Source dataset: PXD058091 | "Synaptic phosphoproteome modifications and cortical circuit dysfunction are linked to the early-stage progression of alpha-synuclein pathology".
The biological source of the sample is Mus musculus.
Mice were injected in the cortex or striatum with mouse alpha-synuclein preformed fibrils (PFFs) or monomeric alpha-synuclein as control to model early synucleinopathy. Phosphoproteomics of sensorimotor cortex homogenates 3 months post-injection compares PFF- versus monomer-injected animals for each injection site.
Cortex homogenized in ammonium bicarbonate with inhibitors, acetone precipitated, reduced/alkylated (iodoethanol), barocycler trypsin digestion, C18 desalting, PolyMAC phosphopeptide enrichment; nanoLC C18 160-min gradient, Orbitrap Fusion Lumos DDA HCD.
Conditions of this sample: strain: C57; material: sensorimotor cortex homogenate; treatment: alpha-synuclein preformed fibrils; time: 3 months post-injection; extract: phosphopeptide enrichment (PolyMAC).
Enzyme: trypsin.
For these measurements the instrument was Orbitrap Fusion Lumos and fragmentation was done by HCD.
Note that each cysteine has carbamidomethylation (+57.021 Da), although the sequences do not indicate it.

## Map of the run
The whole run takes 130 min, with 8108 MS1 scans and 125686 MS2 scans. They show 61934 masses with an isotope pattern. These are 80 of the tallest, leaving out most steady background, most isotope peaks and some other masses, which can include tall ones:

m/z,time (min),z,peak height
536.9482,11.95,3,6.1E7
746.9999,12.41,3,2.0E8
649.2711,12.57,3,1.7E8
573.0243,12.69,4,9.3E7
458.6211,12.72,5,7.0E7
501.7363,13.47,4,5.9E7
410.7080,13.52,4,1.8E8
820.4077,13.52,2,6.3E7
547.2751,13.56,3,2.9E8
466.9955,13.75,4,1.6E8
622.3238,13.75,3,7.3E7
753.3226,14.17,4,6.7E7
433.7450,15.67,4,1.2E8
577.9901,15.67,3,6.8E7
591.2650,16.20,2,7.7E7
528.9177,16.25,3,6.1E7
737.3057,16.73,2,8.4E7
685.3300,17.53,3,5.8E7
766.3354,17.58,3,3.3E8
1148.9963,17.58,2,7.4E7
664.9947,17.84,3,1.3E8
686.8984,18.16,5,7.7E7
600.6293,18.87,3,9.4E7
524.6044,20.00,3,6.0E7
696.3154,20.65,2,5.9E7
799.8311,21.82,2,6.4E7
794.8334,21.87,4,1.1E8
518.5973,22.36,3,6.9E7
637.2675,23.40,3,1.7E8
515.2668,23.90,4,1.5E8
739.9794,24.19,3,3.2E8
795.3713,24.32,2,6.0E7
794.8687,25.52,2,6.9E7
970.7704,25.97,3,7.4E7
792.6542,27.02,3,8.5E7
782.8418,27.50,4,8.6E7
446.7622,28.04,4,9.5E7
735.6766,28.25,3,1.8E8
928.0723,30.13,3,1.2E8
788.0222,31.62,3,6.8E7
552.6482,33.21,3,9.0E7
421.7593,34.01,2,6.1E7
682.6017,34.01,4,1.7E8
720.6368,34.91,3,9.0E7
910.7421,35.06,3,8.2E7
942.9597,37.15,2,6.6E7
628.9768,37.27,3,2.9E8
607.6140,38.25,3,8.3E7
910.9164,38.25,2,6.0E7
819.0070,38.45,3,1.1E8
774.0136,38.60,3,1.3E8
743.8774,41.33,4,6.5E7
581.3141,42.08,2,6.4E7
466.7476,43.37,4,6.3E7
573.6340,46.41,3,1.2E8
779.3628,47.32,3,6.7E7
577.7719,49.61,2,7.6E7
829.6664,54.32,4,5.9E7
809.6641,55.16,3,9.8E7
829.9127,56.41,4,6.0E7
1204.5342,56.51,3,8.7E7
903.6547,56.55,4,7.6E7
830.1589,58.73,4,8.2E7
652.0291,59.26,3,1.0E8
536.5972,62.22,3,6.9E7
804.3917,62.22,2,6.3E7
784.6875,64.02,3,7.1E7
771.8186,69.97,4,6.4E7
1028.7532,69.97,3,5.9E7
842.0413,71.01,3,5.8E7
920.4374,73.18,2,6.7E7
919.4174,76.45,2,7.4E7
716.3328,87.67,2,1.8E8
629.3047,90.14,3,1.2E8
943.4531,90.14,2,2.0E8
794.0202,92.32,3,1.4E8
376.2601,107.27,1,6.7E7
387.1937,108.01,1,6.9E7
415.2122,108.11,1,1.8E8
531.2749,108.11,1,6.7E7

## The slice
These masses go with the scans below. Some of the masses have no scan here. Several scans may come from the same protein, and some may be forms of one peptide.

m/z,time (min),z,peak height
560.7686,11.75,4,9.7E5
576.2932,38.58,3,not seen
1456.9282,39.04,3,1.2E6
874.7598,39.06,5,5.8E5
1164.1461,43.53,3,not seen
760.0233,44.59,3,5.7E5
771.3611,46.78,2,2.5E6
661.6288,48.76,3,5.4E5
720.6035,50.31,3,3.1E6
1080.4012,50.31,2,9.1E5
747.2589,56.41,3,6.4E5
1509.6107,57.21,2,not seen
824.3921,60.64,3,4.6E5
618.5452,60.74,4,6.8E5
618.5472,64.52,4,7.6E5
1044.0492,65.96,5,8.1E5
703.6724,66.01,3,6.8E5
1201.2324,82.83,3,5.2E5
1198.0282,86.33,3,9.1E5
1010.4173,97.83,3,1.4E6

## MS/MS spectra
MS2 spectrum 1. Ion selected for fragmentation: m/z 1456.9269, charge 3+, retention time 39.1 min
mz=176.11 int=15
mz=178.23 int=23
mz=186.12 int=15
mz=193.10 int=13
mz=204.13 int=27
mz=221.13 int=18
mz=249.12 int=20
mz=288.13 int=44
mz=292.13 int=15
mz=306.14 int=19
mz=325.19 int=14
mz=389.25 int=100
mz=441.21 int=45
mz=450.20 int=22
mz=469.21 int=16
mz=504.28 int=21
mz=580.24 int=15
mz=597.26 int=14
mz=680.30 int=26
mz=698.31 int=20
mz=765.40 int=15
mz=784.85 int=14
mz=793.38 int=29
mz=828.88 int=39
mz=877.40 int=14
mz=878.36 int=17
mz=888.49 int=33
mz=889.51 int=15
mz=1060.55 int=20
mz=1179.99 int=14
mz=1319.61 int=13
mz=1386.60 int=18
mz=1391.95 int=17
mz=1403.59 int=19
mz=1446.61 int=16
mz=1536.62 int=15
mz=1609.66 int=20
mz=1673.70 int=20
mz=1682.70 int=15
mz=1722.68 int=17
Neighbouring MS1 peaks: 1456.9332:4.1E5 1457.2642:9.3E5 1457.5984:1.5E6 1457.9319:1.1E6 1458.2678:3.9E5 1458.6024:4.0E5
Sequence: FTGYQTIQQQS(+79.97)SSETEGEGGNTADASS(+79.97)EEEGDRVEDGKGK
Probability correct: 5%
Other candidates: FTGYQTIQQQSSS(+79.97)ETEGEGGNTADASS(+79.97)EEEGDRVEDGKGK (confidence 5%); FTGYQTIQQQSS(+79.97)SETEGEGGNTADASS(+79.97)EEEGDRVEDGKGK (confidence 5%); FTGYQTIQQQS(+79.97)SSETEGEGGNTADAS(+79.97)SEEEGDRVEDGKGK (confidence 5%)
The site of the modification is ambiguous.
Source protein: Hepatoma-derived growth factor-related protein 3 (Hdgfl3, Q9JMG7), if the peptide is right
Fragment assignments (first sequence): y2-H2O = 186.12, y2 = 204.13, a2 = 221.13, b2 = 249.12, b3-H2O = 288.13, int YQ = 292.13, b3 = 306.14, y4 = 389.25, a4 = 441.21, int TGYQ = 450.20, b4 = 469.21, y5 = 504.28, b5-NH3 = 580.24, b5 = 597.26, b6-H2O = 680.30, b6 = 698.31, b7-H2O = 793.38, y16-NH3^2+ = 878.36, y8 = 888.49, y10 = 1060.55, b13 = 1536.62

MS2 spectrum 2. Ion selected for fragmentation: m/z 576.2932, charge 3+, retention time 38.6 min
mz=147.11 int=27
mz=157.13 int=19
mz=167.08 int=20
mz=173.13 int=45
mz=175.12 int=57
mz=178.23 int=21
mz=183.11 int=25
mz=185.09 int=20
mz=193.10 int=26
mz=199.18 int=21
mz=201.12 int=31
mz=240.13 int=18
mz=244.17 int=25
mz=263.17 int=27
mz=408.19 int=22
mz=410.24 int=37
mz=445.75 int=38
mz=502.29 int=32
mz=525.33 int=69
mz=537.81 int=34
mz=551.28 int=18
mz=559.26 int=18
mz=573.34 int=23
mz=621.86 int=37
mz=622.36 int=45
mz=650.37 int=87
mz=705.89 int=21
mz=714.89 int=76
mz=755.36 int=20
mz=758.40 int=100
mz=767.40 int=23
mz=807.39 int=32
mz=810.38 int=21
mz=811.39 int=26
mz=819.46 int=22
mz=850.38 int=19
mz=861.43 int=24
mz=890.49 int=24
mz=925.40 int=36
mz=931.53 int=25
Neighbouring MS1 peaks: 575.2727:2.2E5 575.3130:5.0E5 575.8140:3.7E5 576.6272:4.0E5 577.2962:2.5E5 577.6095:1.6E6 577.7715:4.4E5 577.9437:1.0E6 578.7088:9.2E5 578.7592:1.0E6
Sequence: LSEGPAALAGPAS(+79.97)PPRR
Probability correct: 99%
Source protein: AP-4 complex accessory subunit RUSC2 (Rusc2, Q3V1Z0)
Fragment assignments: a2 = 173.13, y1 = 175.12, b2-H2O = 183.11, b2 = 201.12, int PAA = 240.13, y4^2+ = 263.17, y8-H3PO4^2+ = 410.24, y9-H3PO4^2+ = 445.75, y10-H3PO4^2+ = 502.29, y4 = 525.33, y11-H3PO4^2+ = 537.81, y10^2+ = 551.28, y12-H3PO4^2+ = 573.34, y13-H3PO4^2+ = 621.86, y13-H3PO4^2+ isotope = 622.36, y14-H3PO4^2+ = 650.37, y15-H3PO4^2+ = 714.89, y15-NH3^2+ = 755.36, y16-H3PO4^2+ = 758.40, y16^2+ = 807.39, y8-H3PO4 = 819.46, y9-H3PO4 = 890.49

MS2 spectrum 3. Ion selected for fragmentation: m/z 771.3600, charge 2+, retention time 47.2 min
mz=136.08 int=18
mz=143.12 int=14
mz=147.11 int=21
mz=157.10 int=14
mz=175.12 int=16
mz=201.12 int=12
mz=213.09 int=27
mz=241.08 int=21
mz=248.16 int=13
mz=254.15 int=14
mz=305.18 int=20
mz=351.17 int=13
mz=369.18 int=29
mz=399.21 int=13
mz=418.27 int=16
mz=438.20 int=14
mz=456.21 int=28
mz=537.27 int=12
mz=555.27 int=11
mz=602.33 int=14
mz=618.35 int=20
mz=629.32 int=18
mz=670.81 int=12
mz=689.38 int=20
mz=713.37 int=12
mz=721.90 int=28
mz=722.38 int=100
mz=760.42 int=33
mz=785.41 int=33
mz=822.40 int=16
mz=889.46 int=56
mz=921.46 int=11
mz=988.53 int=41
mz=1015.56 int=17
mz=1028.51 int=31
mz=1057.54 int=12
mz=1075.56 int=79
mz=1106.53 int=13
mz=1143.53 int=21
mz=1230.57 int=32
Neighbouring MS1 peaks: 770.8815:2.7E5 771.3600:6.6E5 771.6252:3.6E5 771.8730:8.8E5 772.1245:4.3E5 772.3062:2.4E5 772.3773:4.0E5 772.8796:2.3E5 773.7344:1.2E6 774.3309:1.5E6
Sequence: (+42.01)-S(+79.97)EKSVEAAAELSAK
Probability correct: 99%
Source protein: Ptms protein (Ptms, Q66JR8)
Fragment assignments: y1 = 147.11, y2-NH3 = 201.12, b2-H3PO4 = 241.08, y3 = 305.18, b3-H3PO4 = 369.18, y4 = 418.27, b4-H3PO4 = 456.21, b5-H3PO4 = 555.27, y12^2+ = 602.33, y6 = 618.35, y7 = 689.38, prec-H3PO4^2+ = 722.38, y8 = 760.42, y9 = 889.46, y10 = 988.53, y11 = 1075.56

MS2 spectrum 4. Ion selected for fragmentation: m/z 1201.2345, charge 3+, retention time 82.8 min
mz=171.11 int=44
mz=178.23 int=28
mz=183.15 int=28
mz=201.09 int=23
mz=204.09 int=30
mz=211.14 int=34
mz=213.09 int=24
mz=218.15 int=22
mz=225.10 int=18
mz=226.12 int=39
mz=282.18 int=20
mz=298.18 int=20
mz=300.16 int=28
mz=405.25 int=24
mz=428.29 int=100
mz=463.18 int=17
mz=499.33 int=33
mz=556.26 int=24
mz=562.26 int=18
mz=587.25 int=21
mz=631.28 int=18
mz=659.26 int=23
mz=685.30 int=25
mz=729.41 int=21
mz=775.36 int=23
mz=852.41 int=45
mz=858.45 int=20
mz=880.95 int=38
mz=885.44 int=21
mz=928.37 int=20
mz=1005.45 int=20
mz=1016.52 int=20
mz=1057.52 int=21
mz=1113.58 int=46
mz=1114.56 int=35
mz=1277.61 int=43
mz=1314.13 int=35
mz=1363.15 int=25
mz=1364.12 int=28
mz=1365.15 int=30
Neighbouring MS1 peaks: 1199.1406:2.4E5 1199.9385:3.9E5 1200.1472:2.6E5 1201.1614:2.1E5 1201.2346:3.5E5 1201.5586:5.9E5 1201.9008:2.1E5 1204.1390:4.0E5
Sequence: unknown

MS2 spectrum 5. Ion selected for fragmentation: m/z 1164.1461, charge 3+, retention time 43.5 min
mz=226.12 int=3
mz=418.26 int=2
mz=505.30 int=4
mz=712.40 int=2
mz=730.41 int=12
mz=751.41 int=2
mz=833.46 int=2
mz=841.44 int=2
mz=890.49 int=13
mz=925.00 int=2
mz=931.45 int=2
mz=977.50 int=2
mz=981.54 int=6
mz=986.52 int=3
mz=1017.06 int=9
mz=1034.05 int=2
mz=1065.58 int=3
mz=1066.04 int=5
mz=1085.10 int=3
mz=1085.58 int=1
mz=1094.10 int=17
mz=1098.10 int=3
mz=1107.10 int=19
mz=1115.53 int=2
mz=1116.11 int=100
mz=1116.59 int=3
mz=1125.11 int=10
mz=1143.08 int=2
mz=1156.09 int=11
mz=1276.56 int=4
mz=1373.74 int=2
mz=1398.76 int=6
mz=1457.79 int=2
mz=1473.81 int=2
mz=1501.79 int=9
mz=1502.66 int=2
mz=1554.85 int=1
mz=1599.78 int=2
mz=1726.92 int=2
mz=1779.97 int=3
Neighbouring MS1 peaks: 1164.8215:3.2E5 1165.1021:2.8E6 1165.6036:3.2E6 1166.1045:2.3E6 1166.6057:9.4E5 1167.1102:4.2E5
Sequence: LQGEHS(+79.97)QN(+0.98)GEEEEAEIQPQPDGEESISDAEK
Probability correct: 30%
Other candidates: LQGEHS(+79.97)QNGEEEEAEIQPQ(+0.98)PDGEESISDAEK (confidence 10%)
Source protein: RILP-like protein 1 (Rilpl1, Q9JJC6), if the peptide is right
Fragment assignments (first sequence): y12 = 1276.56

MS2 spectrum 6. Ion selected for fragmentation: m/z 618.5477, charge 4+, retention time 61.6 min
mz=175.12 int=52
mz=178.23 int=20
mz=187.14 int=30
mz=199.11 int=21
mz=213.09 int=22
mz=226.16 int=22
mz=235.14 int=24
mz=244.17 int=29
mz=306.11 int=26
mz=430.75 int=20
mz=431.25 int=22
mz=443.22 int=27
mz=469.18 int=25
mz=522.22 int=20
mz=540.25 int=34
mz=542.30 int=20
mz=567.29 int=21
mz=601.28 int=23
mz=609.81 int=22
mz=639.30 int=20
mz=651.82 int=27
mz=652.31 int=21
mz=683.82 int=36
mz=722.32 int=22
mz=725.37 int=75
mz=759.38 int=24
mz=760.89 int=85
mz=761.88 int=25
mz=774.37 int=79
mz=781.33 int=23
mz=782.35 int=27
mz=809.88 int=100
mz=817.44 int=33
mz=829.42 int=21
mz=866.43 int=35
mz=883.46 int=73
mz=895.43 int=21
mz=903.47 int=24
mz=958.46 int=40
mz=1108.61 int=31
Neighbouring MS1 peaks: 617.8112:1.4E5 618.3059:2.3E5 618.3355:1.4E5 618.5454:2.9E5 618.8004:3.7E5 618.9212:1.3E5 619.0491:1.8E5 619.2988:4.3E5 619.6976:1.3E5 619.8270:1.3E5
Sequence: TGM(+15.99)YVATLAGSQS(+79.97)PKPLMVHMR
Probability correct: 85%
Other candidates: TGM(+15.99)YVATLAGS(+79.97)QSPKPLMVHMR (confidence 15%)
The site of the modification is ambiguous.
Source protein: Sodium-dependent proline transporter (Slc6a7, Q6PGE7)
Fragment assignments (first sequence): y1 = 175.12, int PK = 226.16, b3 = 306.11, y3 = 443.22, b4 = 469.18, y14^3+ = 540.25, b7-H2O = 722.32, y13-H3PO4^2+ = 725.37, y14-H3PO4^2+ = 760.89, y13^2+ = 774.37, y14^2+ = 809.88, y15-H3PO4^2+ = 817.44, y15^2+ = 866.43, y7 = 883.46, y9 = 1108.61

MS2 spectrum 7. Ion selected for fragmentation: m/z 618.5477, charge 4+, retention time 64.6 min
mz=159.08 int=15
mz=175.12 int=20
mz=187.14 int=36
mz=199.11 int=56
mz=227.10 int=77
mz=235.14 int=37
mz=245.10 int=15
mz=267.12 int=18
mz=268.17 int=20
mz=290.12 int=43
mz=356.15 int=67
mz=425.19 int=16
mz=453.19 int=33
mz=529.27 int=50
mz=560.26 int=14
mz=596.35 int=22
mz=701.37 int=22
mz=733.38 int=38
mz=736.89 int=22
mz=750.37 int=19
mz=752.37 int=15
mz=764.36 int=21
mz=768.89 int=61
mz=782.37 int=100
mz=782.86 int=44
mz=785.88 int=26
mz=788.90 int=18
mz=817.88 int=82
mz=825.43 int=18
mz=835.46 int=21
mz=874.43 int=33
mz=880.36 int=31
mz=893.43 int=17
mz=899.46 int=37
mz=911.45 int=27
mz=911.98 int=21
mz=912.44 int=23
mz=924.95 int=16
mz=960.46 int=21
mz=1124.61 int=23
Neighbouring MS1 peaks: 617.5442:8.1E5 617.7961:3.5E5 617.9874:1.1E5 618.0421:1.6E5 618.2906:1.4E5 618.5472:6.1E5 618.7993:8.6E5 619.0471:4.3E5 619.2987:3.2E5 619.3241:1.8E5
Sequence: TGMYVATLAGSQS(+79.97)PKPLM(+15.99)VHMR
Probability correct: 65%
Other candidates: TGMYVATLAGS(+79.97)QSPKPLM(+15.99)VHMR (confidence 15%); TGMYVATLAGS(+79.97)QSPKPLMVHM(+15.99)R (confidence 10%)
The site of the modification is ambiguous.
Source protein: Sodium-dependent proline transporter (Slc6a7, Q6PGE7)
Fragment assignments (first sequence): b2 = 159.08, y1 = 175.12, b3 = 290.12, y13-H3PO4^2+ = 733.38, y13-CH4SO^2+ = 750.37, y14-H3PO4^2+ = 768.89, y13^2+ = 782.37, y14-CH4SO^2+ = 785.88, y14^2+ = 817.88, y15-H3PO4^2+ = 825.43, y7-CH4SO = 835.46, y15^2+ = 874.43, y7 = 899.46, y16^2+ = 924.95, y17^2+ = 960.46, y9 = 1124.61

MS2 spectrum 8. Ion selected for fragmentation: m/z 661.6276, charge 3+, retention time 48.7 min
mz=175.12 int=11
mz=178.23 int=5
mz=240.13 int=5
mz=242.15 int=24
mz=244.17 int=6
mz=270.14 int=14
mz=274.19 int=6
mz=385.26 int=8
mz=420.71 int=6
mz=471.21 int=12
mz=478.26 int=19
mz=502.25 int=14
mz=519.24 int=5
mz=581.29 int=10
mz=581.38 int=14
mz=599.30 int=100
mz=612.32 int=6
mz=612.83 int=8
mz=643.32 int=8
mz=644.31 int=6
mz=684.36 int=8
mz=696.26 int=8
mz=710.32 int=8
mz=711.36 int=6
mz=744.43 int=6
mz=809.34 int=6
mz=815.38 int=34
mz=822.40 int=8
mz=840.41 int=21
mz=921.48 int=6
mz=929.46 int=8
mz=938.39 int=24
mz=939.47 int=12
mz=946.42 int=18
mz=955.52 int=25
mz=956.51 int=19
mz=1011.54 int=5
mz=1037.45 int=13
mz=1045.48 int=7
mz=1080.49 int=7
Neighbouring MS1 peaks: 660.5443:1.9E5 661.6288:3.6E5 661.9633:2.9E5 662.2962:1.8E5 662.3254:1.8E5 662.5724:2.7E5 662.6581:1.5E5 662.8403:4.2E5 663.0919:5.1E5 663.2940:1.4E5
Sequence: SS(+79.97)PKSEIEVMSEPPEEK
Probability correct: 60%
Other candidates: S(+79.97)SPKSEIEVMSEPPEEK (confidence 20%); SSPKS(+79.97)EIEVMSEPPEEK (confidence 10%)
The site of the modification is ambiguous.
Source protein: SLIT-ROBO Rho GTPase-activating protein 2 (Srgap2, Q91Z67)
Fragment assignments (first sequence): b8-H3PO4^2+ = 420.71, y4 = 502.25, b9^2+ = 519.24, y5-H2O = 581.29, y5 = 599.30, y11^2+ = 644.31, int PKSEIE = 684.36, b6 = 696.26, b7-H3PO4 = 711.36, b7 = 809.34, y7 = 815.38, b8-H3PO4 = 840.41, b8 = 938.39, b9-H3PO4 = 939.47, y8 = 946.42, b9 = 1037.45, y9 = 1045.48

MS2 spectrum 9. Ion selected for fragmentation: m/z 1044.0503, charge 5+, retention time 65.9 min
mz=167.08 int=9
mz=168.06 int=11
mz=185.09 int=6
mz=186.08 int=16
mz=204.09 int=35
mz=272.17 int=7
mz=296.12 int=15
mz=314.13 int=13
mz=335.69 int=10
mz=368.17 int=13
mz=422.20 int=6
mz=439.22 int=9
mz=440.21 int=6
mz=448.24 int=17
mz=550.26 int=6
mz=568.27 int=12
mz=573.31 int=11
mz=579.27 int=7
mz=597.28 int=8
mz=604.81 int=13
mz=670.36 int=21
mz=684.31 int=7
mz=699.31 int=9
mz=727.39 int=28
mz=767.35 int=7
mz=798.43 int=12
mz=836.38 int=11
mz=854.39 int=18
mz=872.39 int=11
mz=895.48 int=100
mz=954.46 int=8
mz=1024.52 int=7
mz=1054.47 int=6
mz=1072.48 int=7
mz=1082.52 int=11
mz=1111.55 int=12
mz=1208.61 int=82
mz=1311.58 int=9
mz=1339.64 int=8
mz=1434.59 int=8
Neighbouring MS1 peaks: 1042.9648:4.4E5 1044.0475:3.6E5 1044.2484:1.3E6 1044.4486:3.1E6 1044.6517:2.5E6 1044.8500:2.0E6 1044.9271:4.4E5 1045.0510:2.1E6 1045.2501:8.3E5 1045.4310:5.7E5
Sequence: no peptide assigned

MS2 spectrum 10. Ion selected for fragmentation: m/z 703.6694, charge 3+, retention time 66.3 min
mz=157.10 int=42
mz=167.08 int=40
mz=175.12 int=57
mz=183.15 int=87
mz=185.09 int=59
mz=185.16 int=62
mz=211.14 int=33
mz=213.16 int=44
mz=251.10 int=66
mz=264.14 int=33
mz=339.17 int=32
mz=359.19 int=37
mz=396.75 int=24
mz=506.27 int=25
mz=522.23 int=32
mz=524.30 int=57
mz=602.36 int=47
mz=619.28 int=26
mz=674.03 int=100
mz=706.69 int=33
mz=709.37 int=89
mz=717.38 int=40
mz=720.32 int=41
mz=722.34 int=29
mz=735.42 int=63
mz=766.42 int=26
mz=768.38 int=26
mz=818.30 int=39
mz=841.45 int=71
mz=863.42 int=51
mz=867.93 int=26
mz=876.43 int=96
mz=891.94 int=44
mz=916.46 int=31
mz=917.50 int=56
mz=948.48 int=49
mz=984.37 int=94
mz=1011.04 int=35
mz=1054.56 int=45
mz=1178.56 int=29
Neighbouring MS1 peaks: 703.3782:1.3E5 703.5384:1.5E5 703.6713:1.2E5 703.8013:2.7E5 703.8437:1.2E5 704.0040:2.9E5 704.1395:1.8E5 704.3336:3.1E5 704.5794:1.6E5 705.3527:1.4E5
Sequence: LKGFDTS(+79.97)PEHSLDLGISGR
Probability correct: 80%
Other candidates: LKGFDT(+79.97)SPEHSLDLGISGR (confidence 10%)
The site of the modification is ambiguous.
Source protein: E1A-binding protein p400 (Ep400, Q8CHI8)
Fragment assignments (first sequence): y1 = 175.12, y7^2+ = 359.19, y6 = 602.36, y7 = 717.38, y9 = 917.50, y10 = 1054.56

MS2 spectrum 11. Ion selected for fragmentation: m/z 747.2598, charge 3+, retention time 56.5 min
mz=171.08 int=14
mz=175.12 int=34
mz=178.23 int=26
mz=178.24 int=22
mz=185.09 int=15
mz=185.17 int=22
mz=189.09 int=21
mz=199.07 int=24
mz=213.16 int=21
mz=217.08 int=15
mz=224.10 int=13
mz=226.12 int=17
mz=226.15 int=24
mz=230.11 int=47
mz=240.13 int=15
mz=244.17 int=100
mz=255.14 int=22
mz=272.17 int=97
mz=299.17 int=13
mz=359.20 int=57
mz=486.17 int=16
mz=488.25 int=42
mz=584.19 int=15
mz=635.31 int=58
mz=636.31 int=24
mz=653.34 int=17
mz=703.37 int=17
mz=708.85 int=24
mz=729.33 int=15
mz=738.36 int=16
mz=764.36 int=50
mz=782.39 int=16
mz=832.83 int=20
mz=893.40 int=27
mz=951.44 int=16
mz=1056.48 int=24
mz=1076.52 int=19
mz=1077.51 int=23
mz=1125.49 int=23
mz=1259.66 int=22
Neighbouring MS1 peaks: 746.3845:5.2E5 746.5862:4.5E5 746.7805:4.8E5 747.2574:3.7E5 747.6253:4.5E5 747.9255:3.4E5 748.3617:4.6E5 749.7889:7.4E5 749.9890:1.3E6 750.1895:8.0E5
Sequence: ESYS(+79.97)DSMHS(+79.97)YEEFSEPR
Probability correct: 40%
Other candidates: ESYSDS(+79.97)MHS(+79.97)YEEFSEPR (confidence 35%); ES(+79.97)YSDSMHS(+79.97)YEEFSEPR (confidence 5%); ESY(+79.97)SDSMHS(+79.97)YEEFSEPR (confidence 5%)
The site of the modification is ambiguous.
Source protein: Protein unc-13 homolog A (Unc13a, Q4KUS2)
Fragment assignments (first sequence): y1 = 175.12, a2 = 189.09, b2-H2O = 199.07, b2 = 217.08, y2-NH3 = 255.14, y2 = 272.17, y4 = 488.25, y5 = 635.31, y6 = 764.36, y7 = 893.40, y8 = 1056.48, y9-H3PO4 = 1125.49

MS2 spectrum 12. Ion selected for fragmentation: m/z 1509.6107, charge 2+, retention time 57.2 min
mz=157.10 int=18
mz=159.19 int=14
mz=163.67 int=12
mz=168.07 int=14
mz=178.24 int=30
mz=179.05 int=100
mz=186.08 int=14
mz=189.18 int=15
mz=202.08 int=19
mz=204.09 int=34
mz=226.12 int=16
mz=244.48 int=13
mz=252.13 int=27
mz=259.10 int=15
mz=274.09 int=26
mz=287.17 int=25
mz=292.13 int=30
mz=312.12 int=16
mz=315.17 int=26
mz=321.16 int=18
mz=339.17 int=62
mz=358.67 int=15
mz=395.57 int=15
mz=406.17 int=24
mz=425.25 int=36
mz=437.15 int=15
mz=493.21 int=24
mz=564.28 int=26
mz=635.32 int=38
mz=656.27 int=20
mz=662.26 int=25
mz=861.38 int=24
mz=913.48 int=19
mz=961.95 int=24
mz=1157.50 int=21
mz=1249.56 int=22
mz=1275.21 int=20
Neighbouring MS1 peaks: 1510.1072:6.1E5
Sequence: S(+79.97)PATPQAKPDGAAGMAAEEEEDEYSGGLC
Probability correct: 50%
Other candidates: SPAT(+79.97)PQAKPDGAAGMAAEEEEDEYSGGLC (confidence 40%)
The site of the modification is ambiguous.
Source protein: Gamma-soluble NSF attachment protein (Napg, Q9CWZ7)
Fragment assignments (first sequence): y1 = 179.05, int SGG = 202.08, int PQ = 226.12, y2 = 292.13, int SGGL = 315.17, b4-H3PO4 = 339.17, y4 = 406.17, int PQAK = 425.25, b4 = 437.15, y5 = 493.21, b6-H3PO4 = 564.28, b7-H3PO4 = 635.32, y6 = 656.27, b6 = 662.26, b8 = 861.38

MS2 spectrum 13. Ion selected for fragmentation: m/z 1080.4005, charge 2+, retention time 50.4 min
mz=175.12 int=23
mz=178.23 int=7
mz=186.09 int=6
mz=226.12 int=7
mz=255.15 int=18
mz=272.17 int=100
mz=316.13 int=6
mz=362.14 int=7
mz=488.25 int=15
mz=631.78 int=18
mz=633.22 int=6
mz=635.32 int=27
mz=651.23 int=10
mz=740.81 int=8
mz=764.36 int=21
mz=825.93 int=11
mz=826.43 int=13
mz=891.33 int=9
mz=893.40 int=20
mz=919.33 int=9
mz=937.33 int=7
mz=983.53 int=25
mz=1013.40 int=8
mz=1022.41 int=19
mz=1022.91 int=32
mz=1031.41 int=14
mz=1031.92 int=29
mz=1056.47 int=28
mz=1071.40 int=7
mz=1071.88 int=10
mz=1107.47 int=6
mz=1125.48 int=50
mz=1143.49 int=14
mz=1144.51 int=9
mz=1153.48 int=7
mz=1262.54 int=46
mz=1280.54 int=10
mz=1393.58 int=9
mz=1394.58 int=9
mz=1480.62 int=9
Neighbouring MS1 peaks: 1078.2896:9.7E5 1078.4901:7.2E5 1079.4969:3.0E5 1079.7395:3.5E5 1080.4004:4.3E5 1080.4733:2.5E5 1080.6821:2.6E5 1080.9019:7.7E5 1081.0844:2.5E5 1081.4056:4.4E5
Sequence: ESYSDSMHS(+79.97)YEEFSEPR
Probability correct: 99%
Source protein: Protein unc-13 homolog A (Unc13a, Q4KUS2)
Fragment assignments: y1 = 175.12, y2-NH3 = 255.15, y2 = 272.17, b3-H2O = 362.14, y4 = 488.25, y10-H3PO4^2+ = 631.78, y5 = 635.32, b6-H2O = 651.23, y12-H3PO4^2+ = 740.81, y6 = 764.36, y7 = 893.40, b8-H2O = 919.33, b8 = 937.33, prec-H3PO4^2+ = 1031.41, prec-H3PO4^2+ isotope = 1031.92, y8 = 1056.47, prec-H2O^2+ = 1071.40, prec-NH3^2+ = 1071.88, y9-H3PO4 = 1125.48, y10-H3PO4 = 1262.54, y11-H3PO4 = 1393.58, y11-H3PO4 isotope = 1394.58, y12-H3PO4 = 1480.62

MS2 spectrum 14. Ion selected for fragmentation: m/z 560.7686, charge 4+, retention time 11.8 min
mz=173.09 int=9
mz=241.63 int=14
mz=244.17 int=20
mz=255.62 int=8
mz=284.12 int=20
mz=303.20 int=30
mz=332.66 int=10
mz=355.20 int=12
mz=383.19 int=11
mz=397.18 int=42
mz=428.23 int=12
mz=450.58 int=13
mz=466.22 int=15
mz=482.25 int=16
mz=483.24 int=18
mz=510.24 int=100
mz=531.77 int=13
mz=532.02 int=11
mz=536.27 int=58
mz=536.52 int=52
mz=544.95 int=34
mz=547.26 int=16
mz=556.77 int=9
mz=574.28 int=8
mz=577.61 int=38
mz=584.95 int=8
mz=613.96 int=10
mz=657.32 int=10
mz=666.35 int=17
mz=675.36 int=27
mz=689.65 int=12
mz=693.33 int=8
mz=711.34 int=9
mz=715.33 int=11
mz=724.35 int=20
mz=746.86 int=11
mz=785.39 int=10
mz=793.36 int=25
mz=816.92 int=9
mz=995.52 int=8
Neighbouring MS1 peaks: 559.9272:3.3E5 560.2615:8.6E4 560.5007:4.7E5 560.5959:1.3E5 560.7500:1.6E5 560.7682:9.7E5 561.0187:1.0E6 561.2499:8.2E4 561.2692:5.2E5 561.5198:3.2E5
Sequence: RDTHPGEPEKPPRS(+79.97)SAN(+0.98)GVK
Probability correct: 50%
Source protein: Myelin expression factor 2 (Myef2, Q8C854), if the peptide is right
Fragment assignments: b4^2+ = 255.62, int PGE = 284.12, y3 = 303.20, b6^2+ = 332.66, int PEK = 355.20, b10^3+ = 383.19, b7^2+ = 397.18, a4 = 482.25, y13^3+ = 483.24, b4 = 510.24, prec-H3PO4^4+ = 536.27, prec-H3PO4^4+ isotope = 536.52, y10^2+ = 547.26, b10^2+ = 574.28, y16^3+ = 577.61, y13-H3PO4^2+ = 675.36, y13^2+ = 724.35, b7 = 793.36, y16-H3PO4^2+ = 816.92, y10-H3PO4 = 995.52

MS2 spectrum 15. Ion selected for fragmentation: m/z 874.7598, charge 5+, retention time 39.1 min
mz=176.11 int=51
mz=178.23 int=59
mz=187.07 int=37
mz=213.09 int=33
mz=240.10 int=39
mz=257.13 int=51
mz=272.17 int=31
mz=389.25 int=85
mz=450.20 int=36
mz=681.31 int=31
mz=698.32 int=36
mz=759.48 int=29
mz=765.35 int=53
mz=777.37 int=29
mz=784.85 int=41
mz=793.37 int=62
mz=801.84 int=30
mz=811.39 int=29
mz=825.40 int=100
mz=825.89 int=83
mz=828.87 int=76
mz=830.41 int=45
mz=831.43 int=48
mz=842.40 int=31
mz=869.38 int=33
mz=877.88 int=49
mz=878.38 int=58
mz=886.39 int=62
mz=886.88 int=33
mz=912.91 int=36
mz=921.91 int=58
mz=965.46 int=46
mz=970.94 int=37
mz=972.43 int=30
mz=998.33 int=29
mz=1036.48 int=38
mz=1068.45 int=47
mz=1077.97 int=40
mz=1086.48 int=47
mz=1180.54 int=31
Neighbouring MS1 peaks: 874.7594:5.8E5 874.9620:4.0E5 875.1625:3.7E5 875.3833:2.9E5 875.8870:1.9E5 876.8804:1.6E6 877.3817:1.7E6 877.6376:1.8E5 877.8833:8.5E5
Sequence: unassigned

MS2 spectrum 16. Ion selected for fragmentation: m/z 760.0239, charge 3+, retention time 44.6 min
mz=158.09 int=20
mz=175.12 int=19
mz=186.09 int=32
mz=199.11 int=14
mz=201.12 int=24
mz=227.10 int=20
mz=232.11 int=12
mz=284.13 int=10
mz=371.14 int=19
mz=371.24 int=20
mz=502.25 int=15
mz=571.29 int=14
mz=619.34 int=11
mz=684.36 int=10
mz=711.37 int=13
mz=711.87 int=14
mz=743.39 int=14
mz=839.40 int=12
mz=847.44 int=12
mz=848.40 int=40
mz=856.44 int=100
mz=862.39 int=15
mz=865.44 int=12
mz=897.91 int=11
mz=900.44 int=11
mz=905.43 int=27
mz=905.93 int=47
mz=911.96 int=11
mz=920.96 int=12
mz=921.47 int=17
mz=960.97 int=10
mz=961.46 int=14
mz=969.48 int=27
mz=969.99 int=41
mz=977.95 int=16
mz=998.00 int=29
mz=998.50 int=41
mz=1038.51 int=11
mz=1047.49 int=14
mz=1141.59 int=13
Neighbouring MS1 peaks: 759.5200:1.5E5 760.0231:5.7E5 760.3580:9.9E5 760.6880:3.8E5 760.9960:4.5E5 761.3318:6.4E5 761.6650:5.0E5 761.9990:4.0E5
Sequence: NAGPEPETSRPSPLGSYS(+79.97)PVR
Probability correct: 60%
Other candidates: NAGPEPETSRPSPLGS(+79.97)YSPVR (confidence 20%); NAGPEPETSRPS(+79.97)PLGSYSPVR (confidence 10%)
The site of the modification is ambiguous.
Source protein: AP-4 complex accessory subunit RUSC2 (Rusc2, Q3V1Z0)
Fragment assignments (first sequence): a2 = 158.09, y1 = 175.12, b2 = 186.09, int PE-CO = 199.11, int PE = 227.10, int GPE = 284.13, y3 = 371.24, y11-H3PO4^2+ = 571.29, y14-H3PO4^2+ = 743.39, y15-NH3^2+ = 848.40, y16-H3PO4^2+ = 856.44, b17-NH3^2+ = 862.39, y16^2+ = 905.43, y16^2+ isotope = 905.93, y17-H3PO4^2+ = 920.96, y17-H3PO4^2+ isotope = 921.47, y17-NH3^2+ = 961.46, y18-H3PO4^2+ = 969.48, y18-H3PO4^2+ isotope = 969.99, y19-H3PO4^2+ = 998.00, y19-H3PO4^2+ isotope = 998.50, y11-H3PO4 = 1141.59

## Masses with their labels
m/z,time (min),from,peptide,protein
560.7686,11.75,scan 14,RDTHPGEPEKPPRS(+79.97)SAN(+0.98)GVK (uncertain),"Myef2, if the peptide is right"
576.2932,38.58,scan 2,LSEGPAALAGPAS(+79.97)PPRR,Rusc2
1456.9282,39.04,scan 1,FTGYQTIQQQS(+79.97)SSETEGEGGNTADASS(+79.97)EEEGDRVEDGKGK (only a guess),"Hdgfl3, if the peptide is right"
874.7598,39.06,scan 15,no label,-
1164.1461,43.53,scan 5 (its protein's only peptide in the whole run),LQGEHS(+79.97)QN(+0.98)GEEEEAEIQPQPDGEESISDAEK (only a guess),"Rilpl1, if the peptide is right (rests on one peptide)"
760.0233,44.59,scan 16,NAGPEPETSRPSPLGSYS(+79.97)PVR (site uncertain),Rusc2
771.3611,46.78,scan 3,(+42.01)-S(+79.97)EKSVEAAAELSAK,Ptms
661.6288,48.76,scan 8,SS(+79.97)PKSEIEVMSEPPEEK (site uncertain),Srgap2
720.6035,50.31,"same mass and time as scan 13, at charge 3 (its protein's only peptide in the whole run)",ESYSDSMHS(+79.97)YEEFSEPR,Unc13a (rests on one peptide)
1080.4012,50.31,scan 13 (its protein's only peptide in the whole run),ESYSDSMHS(+79.97)YEEFSEPR,Unc13a (rests on one peptide)
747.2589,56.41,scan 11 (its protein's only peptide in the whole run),ESYS(+79.97)DSMHS(+79.97)YEEFSEPR (site uncertain),Unc13a (rests on one peptide)
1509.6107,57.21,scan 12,S(+79.97)PATPQAKPDGAAGMAAEEEEDEYSGGLC (site uncertain),Napg
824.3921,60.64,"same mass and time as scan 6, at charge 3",TGM(+15.99)YVATLAGSQS(+79.97)PKPLMVHMR (site uncertain),Slc6a7
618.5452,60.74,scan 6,TGM(+15.99)YVATLAGSQS(+79.97)PKPLMVHMR (site uncertain),Slc6a7
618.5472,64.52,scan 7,TGMYVATLAGSQS(+79.97)PKPLM(+15.99)VHMR (site uncertain),Slc6a7
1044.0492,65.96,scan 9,no label,-
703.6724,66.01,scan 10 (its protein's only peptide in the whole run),LKGFDTS(+79.97)PEHSLDLGISGR (site uncertain),Ep400 (rests on one peptide)
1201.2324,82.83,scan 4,no label,-
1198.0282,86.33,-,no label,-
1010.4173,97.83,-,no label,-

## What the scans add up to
- Scans 2 and 16: 2 peptides of AP-4 complex accessory subunit RUSC2 (Rusc2, Q3V1Z0). These scans cover residues 530-546 and 768-788 of its 1523 residues.